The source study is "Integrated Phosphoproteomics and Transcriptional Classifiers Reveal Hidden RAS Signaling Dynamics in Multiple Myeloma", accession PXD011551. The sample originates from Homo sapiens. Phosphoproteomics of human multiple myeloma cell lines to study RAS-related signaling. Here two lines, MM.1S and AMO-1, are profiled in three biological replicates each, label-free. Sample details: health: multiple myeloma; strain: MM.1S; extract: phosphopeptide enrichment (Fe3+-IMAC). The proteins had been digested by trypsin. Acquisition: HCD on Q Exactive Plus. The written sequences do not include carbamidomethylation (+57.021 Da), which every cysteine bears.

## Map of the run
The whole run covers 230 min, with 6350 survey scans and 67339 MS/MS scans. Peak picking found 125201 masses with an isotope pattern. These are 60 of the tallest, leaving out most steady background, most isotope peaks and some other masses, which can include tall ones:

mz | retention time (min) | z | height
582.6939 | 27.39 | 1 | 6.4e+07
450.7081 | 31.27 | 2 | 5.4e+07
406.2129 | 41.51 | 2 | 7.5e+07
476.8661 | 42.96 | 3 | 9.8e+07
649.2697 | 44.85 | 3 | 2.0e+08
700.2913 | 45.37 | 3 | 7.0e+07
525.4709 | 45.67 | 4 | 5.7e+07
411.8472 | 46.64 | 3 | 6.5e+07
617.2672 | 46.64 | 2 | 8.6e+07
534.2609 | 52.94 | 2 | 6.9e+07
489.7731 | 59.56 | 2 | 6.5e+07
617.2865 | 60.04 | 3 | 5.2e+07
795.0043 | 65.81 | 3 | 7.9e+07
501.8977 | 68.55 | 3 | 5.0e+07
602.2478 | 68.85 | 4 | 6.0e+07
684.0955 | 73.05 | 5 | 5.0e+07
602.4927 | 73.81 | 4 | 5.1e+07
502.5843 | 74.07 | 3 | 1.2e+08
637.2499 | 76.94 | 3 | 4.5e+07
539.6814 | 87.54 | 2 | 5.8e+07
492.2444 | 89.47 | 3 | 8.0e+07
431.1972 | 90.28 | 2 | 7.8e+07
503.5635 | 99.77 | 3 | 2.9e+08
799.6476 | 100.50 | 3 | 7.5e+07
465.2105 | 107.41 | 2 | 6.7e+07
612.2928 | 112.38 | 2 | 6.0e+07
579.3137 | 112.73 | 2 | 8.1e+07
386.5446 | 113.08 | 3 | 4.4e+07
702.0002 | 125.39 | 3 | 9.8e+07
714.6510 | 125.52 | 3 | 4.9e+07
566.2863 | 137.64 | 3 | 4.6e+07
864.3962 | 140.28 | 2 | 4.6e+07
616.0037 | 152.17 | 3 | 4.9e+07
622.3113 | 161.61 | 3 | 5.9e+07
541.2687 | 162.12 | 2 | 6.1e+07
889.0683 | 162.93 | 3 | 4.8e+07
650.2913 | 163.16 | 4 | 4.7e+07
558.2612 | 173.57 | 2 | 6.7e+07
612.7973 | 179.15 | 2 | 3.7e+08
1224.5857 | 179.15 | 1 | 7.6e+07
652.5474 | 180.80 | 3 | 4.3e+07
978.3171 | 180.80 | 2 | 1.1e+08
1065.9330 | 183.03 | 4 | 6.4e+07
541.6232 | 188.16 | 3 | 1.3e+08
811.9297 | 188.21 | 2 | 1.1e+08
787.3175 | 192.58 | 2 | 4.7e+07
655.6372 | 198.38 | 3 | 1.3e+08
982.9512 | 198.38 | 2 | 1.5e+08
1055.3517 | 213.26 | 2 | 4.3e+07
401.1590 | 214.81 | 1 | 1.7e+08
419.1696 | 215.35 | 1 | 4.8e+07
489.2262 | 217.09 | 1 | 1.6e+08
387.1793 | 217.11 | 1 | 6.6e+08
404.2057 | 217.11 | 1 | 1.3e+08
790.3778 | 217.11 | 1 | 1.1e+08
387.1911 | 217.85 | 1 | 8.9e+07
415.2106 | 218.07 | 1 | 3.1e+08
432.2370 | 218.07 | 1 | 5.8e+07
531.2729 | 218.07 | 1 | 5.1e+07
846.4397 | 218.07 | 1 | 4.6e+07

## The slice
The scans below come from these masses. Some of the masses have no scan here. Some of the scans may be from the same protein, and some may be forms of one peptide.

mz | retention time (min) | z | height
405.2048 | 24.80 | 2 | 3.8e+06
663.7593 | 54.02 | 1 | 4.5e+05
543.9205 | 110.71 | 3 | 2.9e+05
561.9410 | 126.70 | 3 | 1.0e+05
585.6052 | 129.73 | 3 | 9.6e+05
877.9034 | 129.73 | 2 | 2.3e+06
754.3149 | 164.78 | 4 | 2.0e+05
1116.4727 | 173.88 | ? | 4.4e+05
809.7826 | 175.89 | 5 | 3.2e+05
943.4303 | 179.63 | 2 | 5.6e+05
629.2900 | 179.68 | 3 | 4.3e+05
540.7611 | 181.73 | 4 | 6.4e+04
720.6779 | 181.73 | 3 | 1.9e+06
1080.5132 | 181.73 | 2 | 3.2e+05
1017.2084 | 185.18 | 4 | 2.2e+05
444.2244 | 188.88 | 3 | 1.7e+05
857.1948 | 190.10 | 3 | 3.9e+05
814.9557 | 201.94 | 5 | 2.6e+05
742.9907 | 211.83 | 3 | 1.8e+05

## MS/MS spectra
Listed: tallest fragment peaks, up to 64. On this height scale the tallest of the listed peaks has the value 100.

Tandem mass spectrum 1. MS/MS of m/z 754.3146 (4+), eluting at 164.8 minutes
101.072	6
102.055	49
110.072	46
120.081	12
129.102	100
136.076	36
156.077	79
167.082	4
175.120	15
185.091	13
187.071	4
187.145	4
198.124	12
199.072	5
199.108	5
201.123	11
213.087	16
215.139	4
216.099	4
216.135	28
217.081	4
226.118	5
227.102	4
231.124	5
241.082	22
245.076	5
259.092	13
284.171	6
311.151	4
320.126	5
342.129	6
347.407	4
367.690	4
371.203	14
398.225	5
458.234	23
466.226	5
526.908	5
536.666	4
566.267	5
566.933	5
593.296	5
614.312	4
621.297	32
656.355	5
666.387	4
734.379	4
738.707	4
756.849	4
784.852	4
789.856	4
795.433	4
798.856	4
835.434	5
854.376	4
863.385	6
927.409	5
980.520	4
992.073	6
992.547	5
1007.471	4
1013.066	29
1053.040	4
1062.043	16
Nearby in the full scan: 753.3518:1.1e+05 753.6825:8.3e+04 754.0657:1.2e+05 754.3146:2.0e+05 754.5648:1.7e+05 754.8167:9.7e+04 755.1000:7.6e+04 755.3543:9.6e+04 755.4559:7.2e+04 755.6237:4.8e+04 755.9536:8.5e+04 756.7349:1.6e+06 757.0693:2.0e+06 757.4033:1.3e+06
Best match: KSLLSHEFQDET[Phospho]DT[Phospho]EEETLYSSKH via the M+1 peak, probability 90%; alternatively KSLLSHEFQDET[Phospho]DTEEET[Phospho]LYSSKH via the M+1 peak, probability 5%
The doubt is over which residue is modified.
From: Carboxypeptidase D (CPD, O75976)
Interpreted peaks for the first candidate:
  101.072 imm. Q
  102.055 imm. E
  110.072 imm. H
  120.081 imm. F
  136.076 imm. Y
  156.077 y1
  187.145 internal TL-CO
  198.124 b2-H2O
  199.108 b2-NH3
  201.123 internal SL
  215.139 internal TL
  216.135 b2
  217.081 internal DE-CO
  241.082 internal EE-H2O
  245.076 internal DE
  259.092 internal EE
  284.171 y2
  311.151 y5(2+)
  367.690 y6(2+)
  371.203 y3
  398.225 b7(2+)
  458.234 y4
  466.226 internal YSSK
  593.296 b10(2+)
  621.297 y5
  666.387 b6
  734.379 y6
  756.849 b13-H3PO4(2+)
  795.433 b7
  835.434 y7

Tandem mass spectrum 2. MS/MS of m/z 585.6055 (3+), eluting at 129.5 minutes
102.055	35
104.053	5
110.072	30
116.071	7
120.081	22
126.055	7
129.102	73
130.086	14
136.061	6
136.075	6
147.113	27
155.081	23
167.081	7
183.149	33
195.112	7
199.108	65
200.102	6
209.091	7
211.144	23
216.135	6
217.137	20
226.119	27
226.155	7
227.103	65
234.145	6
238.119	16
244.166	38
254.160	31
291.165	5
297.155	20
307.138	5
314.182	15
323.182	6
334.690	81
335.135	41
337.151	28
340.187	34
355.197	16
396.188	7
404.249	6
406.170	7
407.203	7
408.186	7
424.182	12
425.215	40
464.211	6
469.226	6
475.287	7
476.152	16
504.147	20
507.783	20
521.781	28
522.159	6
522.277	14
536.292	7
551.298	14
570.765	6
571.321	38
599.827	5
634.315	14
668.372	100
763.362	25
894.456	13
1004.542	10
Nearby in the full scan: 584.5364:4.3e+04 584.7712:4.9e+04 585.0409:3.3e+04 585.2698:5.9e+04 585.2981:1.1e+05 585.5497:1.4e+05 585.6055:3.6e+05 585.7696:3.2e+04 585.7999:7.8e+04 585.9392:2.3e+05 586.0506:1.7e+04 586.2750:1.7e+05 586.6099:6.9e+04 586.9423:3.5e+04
Best match: EGS[Phospho]PAPLEPEPGAAQPK, probability 90%
From: Forkhead box protein K2 (FOXK2, Q01167)
Interpreted peaks:
  102.055 a1
  129.102 y1-H2O
  130.086 y1-NH3
  147.113 y1
  200.102 internal GAA
  226.119 internal PGA
  226.155 y2-H2O
  244.166 y2
  297.155 internal AQP
  334.690 y7(2+)
  340.187 internal PLE
  355.197 y3-NH3
  424.182 b5-H3PO4
  425.215 internal PGAAQ
  469.226 internal LEPE
  504.147 b5-H2O
  522.159 b5
  571.321 y6
  634.315 b7-H3PO4
  668.372 y7
  763.362 b8-H3PO4

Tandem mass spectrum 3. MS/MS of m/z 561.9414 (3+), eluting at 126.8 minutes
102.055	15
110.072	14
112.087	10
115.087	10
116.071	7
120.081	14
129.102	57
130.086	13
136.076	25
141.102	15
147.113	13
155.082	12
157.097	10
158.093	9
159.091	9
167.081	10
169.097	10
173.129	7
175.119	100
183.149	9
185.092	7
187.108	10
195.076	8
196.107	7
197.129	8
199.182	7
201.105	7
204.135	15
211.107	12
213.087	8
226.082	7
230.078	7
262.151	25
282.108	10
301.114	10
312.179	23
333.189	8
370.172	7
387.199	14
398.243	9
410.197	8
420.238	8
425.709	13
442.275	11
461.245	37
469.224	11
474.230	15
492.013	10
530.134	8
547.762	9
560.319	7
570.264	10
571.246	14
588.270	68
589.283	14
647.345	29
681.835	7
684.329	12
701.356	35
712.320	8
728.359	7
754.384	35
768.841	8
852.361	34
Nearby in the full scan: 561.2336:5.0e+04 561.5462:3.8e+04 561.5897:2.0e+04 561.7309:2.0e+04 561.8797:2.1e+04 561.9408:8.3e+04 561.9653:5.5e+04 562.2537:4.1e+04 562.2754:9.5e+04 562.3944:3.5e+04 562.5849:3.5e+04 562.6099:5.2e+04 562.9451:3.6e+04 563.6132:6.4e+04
Best match: no confident match

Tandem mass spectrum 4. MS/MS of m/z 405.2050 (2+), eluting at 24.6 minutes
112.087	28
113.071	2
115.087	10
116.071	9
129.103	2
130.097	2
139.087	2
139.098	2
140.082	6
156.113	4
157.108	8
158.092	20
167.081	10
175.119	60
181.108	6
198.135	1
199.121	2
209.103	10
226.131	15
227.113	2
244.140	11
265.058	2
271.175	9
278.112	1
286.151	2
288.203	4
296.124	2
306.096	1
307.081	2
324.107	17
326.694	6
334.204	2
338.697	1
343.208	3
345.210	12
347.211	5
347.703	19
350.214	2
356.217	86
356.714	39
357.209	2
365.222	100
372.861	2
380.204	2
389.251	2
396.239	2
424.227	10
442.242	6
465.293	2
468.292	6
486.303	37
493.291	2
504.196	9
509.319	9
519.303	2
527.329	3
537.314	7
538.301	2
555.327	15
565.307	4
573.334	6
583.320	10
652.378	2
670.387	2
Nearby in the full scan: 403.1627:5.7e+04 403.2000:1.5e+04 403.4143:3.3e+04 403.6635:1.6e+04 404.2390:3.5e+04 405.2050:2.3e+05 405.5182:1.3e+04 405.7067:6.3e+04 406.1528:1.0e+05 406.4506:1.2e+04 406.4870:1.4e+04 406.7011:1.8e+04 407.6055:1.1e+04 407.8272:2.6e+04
Best match: unassigned

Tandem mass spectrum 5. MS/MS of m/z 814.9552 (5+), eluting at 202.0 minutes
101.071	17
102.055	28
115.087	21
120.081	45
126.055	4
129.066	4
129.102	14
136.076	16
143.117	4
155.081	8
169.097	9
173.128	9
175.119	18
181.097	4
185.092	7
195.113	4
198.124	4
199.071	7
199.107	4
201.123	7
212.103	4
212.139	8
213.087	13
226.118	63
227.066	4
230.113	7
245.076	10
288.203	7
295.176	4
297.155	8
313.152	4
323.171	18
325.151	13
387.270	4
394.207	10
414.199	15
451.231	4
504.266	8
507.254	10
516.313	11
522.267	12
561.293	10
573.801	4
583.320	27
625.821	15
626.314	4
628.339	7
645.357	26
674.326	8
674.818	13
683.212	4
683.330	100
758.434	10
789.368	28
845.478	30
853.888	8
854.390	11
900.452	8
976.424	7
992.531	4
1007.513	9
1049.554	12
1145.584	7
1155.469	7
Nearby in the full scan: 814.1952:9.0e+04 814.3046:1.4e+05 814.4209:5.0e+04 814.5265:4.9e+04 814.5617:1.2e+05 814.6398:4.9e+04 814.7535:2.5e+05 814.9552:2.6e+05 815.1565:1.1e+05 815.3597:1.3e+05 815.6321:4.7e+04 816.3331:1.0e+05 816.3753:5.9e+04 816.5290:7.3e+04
Best match: RPWRPEEAVEDPDEEDEDNTS[Phospho]EAENGFSLEEVLR via the M+2 peak, probability 50%; alternatively RPWRPEEAVEDPDEEDEDNT[Phospho]SEAENGFSLEEVLR via the M+2 peak, probability 25%; alternatively RPWRPEEAVEDPDEEDEDN[Deamidated]T[Phospho]SEAENGFSLEEVLR via the M+1 peak, probability 5%
From: CCAAT/enhancer-binding protein zeta (CEBPZ, Q03701)
Interpreted peaks for the first candidate:
  102.055 imm. E
  120.081 imm. F
  173.128 internal SL-CO
  175.119 y1
  185.092 internal DP-CO
  201.123 internal SL
  213.087 internal DP
  227.066 internal ED-H2O
  245.076 internal ED
  288.203 y2
  387.270 y3
  516.313 y4
  561.293 b9(2+)
  573.801 y10-NH3(2+)
  625.821 b10(2+)
  628.339 y5-NH3
  645.357 y5
  674.326 b11-H2O(2+)
  674.818 b11-NH3(2+)
  683.330 b11(2+)
  758.434 y6
  789.368 b13(2+)
  845.478 y7
  853.888 b14(2+)
  854.390 b14(2+) isotope
  992.531 y8
  1049.554 y9
  1145.584 y10-H2O

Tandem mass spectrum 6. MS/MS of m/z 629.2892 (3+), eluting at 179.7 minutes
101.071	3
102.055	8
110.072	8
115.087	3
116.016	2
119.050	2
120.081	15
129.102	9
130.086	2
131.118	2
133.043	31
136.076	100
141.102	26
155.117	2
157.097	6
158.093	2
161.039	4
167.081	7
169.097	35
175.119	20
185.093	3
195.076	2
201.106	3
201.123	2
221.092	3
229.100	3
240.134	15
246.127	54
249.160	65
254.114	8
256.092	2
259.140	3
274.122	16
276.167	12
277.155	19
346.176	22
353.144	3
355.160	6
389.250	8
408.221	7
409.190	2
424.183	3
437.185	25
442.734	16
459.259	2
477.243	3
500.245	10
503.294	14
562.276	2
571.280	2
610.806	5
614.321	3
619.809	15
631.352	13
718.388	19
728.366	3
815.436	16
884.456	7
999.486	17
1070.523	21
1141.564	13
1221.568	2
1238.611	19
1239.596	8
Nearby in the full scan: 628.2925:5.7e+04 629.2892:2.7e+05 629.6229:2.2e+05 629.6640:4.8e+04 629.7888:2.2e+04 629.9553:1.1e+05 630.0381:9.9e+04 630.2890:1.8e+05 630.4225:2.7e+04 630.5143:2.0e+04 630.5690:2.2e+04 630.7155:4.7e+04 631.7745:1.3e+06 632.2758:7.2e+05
Best match: YLCIPAADS[Phospho]PSQNLTR, probability 99%
From: Dual specificity protein phosphatase 22 (DUSP22, Q9NRW4)
Interpreted peaks:
  101.071 imm. Q
  133.043 imm. C(cam)
  136.076 imm. Y
  141.102 internal PA-CO
  157.097 internal PS-CO
  158.093 y1-NH3
  167.081 internal PS-H2O
  169.097 internal PA
  175.119 y1
  185.093 internal PS
  240.134 internal PAA
  246.127 internal LC-CO
  249.160 a2
  274.122 internal LC
  276.167 y2
  277.155 b2
  355.160 internal PAAD
  389.250 y3
  408.221 y7(2+)
  409.190 a3
  437.185 b3
  442.734 y8-H3PO4(2+)
  500.245 y9-H3PO4(2+)
  503.294 y4
  571.280 y11-H3PO4(2+)
  614.321 y5-NH3
  619.809 y12-H3PO4(2+)
  631.352 y5
  718.388 y6
  815.436 y7
  884.456 y8-H3PO4
  999.486 y9-H3PO4
  1070.523 y10-H3PO4
  1141.564 y11-H3PO4
  1238.611 y12-H3PO4

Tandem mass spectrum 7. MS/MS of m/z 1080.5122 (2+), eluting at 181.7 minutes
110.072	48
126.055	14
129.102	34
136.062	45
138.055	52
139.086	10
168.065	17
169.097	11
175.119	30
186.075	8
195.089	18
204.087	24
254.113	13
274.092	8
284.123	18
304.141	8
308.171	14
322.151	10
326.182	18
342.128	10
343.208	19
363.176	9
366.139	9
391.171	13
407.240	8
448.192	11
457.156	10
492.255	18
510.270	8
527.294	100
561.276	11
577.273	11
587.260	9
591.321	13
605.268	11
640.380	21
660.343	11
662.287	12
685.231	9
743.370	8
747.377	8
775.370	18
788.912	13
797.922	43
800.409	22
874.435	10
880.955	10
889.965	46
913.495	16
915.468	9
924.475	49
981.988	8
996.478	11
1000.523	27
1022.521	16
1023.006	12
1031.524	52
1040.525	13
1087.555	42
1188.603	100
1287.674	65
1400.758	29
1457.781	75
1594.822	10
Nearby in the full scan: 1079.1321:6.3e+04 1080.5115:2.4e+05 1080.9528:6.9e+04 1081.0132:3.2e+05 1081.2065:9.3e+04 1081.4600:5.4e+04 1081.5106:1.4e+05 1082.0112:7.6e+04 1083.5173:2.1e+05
Best match: VDS[Phospho]PSHGLVTSSLCIPSPAR, probability 99%
From: Death domain-associated protein 6 (DAXX, Q9UER7)
Interpreted peaks:
  110.072 imm. H
  169.097 internal PA
  175.119 y1
  195.089 internal HG
  284.123 b3-H3PO4
  304.141 internal PSH-H2O
  308.171 internal HGL
  322.151 internal PSH
  326.182 y3-NH3
  343.208 y3
  407.240 internal HGLV
  492.255 internal PSHGL
  510.270 y5-NH3
  527.294 y5
  591.321 internal PSHGLV
  605.268 b6-H3PO4
  640.380 y6
  662.287 b7-H3PO4
  685.231 b6-H2O
  775.370 b8-H3PO4
  788.912 y15-H2O(2+)
  797.922 y15(2+)
  800.409 y7
  874.435 b9-H3PO4
  880.955 y17-H2O(2+)
  889.965 y17(2+)
  913.495 y8
  924.475 y18-H3PO4(2+)
  981.988 y19-H3PO4(2+)
  1000.523 y9
  1031.524 prec-H3PO4(2+)
  1087.555 y10
  1188.603 y11
  1287.674 y12
  1400.758 y13
  1457.781 y14

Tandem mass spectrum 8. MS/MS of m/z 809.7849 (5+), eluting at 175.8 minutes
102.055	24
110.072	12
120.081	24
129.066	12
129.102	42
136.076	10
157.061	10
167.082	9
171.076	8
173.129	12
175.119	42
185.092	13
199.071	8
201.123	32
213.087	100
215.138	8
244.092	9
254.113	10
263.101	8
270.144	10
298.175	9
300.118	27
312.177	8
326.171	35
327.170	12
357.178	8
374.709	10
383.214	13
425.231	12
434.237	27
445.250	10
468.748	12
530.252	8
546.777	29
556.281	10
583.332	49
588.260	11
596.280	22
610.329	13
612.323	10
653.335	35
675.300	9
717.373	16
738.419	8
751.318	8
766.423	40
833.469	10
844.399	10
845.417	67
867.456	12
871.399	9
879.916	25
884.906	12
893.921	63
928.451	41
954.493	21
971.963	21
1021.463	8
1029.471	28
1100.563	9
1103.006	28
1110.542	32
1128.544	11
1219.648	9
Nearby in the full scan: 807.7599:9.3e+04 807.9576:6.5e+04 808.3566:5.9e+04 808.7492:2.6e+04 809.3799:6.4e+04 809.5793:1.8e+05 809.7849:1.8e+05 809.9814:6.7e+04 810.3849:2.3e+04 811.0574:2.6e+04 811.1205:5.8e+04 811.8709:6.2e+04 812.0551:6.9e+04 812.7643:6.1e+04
Best match: RPPSQSLTSSSLSSPDIFDSPS[Phospho]PEEDKEEHISLAHR via the M+2 peak, probability 90%
From: SH3 domain-containing kinase-binding protein 1 (SH3KBP1, Q96B97)
Interpreted peaks:
  102.055 imm. E
  110.072 imm. H
  120.081 imm. F
  167.082 internal PS-H2O
  173.129 internal SL-CO
  175.119 y1
  185.092 internal PS
  201.123 internal SL
  213.087 internal PD
  215.138 internal LT
  263.101 internal FD
  300.118 internal SPD
  312.177 y2
  326.171 internal PDI
  327.170 b6(2+)
  374.709 b7-H2O(2+)
  383.214 y3
  425.231 b8-H2O(2+)
  434.237 b8(2+)
  468.748 b9-H2O(2+)
  556.281 b11-NH3(2+)
  583.332 y5
  588.260 internal PDIFD
  610.329 y10(2+)
  612.323 b12-H2O(2+)
  653.335 b6
  675.300 internal PDIFDS
  738.419 a7
  766.423 b7
  833.469 y7
  845.417 y14(2+)
  867.456 b8
  879.916 y15-H3PO4(2+)
  928.451 y16-H3PO4(2+)
  954.493 b9
  971.963 y17-H3PO4(2+)
  1029.471 y18-H3PO4(2+)
  1100.563 a11
  1103.006 y19-H3PO4(2+)
  1110.542 b11-H2O
  1128.544 b11
  1219.648 y10

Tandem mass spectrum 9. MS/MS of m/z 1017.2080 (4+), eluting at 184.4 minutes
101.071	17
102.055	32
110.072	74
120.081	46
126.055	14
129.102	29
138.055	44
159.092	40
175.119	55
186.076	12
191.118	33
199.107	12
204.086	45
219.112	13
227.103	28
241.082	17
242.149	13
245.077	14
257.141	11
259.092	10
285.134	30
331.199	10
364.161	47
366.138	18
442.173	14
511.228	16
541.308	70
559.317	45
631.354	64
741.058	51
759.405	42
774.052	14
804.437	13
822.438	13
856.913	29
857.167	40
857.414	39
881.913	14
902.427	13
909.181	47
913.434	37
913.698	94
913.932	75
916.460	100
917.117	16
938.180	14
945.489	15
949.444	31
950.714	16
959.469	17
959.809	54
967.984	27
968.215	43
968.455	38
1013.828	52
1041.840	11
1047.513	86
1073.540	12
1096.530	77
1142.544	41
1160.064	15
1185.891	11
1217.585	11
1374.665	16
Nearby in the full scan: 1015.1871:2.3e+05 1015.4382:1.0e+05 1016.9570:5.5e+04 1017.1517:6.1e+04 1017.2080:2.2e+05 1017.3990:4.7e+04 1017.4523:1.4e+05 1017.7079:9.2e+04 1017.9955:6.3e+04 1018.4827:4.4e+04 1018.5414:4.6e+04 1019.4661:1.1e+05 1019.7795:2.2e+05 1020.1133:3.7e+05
Best match: unknown

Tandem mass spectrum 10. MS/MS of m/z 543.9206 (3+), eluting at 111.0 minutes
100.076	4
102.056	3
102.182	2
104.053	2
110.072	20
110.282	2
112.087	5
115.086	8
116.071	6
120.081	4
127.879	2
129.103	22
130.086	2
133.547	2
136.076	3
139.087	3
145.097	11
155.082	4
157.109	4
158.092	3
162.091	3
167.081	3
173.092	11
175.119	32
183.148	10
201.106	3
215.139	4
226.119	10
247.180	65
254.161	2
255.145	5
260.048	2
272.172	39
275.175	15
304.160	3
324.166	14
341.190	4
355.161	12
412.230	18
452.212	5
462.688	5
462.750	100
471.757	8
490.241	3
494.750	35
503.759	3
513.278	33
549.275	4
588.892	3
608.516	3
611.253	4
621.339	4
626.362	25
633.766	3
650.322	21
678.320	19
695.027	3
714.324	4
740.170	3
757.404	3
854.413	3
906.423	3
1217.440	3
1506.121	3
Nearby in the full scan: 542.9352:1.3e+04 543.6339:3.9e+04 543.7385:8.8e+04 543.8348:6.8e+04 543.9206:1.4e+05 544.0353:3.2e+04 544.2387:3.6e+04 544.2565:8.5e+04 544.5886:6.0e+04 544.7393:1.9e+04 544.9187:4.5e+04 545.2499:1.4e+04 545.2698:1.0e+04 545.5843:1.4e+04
Best match: VSHPQEPMLTAS[Phospho]PR, probability 99%
From: Carboxyl-terminal PDZ ligand of neuronal nitric oxide synthase protein (NOS1AP, O75052)
Interpreted peaks:
  102.056 imm. E
  104.053 imm. M
  110.072 imm. H
  112.087 imm. R-NH3
  157.109 y1-H2O
  158.092 y1-NH3
  175.119 y1
  254.161 y2-H2O
  255.145 y2-NH3
  272.172 y2
  324.166 b3
  341.190 y3-H3PO4
  355.161 internal PQE
  412.230 y4-H3PO4
  452.212 internal PQEP
  513.278 y5-H3PO4
  549.275 b5
  611.253 y5
  626.362 y6-H3PO4
  650.322 a6
  678.320 b6
  757.404 y7-H3PO4

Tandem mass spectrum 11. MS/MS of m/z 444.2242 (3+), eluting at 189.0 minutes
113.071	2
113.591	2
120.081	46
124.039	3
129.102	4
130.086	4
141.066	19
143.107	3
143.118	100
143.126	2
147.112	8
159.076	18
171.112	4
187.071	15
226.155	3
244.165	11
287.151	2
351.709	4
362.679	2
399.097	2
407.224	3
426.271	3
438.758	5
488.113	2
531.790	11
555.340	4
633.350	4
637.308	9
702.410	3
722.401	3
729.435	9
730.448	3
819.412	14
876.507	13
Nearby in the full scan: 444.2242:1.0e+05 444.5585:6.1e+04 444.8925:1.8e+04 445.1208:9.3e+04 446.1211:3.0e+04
Best match: unassigned

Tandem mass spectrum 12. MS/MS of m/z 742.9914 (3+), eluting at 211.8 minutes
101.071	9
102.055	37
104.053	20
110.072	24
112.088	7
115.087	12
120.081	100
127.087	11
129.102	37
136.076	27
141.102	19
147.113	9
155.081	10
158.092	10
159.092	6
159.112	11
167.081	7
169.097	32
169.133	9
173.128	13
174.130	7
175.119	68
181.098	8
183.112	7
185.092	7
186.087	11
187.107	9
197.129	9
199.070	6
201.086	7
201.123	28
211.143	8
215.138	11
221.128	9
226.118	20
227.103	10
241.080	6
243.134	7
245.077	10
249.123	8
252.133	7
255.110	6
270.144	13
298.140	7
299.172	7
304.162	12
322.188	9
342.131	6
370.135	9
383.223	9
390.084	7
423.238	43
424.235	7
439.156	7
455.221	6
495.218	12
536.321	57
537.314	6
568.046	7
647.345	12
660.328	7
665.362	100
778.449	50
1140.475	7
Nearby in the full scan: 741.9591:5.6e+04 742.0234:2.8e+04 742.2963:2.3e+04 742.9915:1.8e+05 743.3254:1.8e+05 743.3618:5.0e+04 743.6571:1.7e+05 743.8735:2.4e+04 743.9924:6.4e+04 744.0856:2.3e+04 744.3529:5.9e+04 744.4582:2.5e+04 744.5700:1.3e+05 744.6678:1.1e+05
Best match: LSGQNAMGS[Phospho]QDS[Phospho]LLEITFR, probability 85%
From: Carboxyl-terminal PDZ ligand of neuronal nitric oxide synthase protein (NOS1AP, O75052)
Interpreted peaks:
  101.071 imm. Q
  102.055 imm. E
  104.053 imm. M
  112.088 imm. R-NH3
  120.081 imm. F
  158.092 y1-NH3
  173.128 a2
  175.119 y1
  183.112 b2-H2O
  186.087 internal GQ
  197.129 internal IT-H2O
  201.123 b2
  215.138 internal IT
  221.128 internal TF-CO
  243.134 internal LE
  249.123 internal TF
  322.188 y2
  423.238 y3
  536.321 y4
  647.345 y5-H2O
  665.362 y5
  778.449 y6

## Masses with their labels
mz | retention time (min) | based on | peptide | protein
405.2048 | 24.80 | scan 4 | no label | -
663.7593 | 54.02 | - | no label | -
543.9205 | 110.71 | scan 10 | VSHPQEPMLTAS[Phospho]PR | NOS1AP
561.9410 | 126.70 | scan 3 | no label | -
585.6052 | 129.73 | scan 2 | EGS[Phospho]PAPLEPEPGAAQPK | FOXK2
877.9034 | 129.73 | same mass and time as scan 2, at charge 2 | EGS[Phospho]PAPLEPEPGAAQPK | FOXK2
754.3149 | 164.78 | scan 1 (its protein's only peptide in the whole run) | KSLLSHEFQDET[Phospho]DT[Phospho]EEETLYSSKH via the M+1 peak (site uncertain) | CPD (rests on one peptide)
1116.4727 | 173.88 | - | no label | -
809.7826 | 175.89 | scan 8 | RPPSQSLTSSSLSSPDIFDSPS[Phospho]PEEDKEEHISLAHR via the M+2 peak | SH3KBP1
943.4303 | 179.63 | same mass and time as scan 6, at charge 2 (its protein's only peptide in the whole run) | YLCIPAADS[Phospho]PSQNLTR | DUSP22 (rests on one peptide)
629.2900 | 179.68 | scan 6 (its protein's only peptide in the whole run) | YLCIPAADS[Phospho]PSQNLTR | DUSP22 (rests on one peptide)
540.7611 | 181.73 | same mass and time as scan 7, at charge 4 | VDS[Phospho]PSHGLVTSSLCIPSPAR | DAXX
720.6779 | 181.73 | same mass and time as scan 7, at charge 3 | VDS[Phospho]PSHGLVTSSLCIPSPAR | DAXX
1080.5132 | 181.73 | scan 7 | VDS[Phospho]PSHGLVTSSLCIPSPAR | DAXX
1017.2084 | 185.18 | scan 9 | no label | -
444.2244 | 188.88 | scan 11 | no label | -
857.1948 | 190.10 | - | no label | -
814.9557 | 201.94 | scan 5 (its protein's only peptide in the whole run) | RPWRPEEAVEDPDEEDEDNTS[Phospho]EAENGFSLEEVLR via the M+2 peak (modification uncertain) | CEBPZ (rests on one peptide)
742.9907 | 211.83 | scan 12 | LSGQNAMGS[Phospho]QDS[Phospho]LLEITFR | NOS1AP

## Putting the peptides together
- Scans 10 and 12: 2 peptides of Carboxyl-terminal PDZ ligand of neuronal nitric oxide synthase protein (NOS1AP, O75052). These scans cover residues 255-268 and 363-381 of its 506 residues.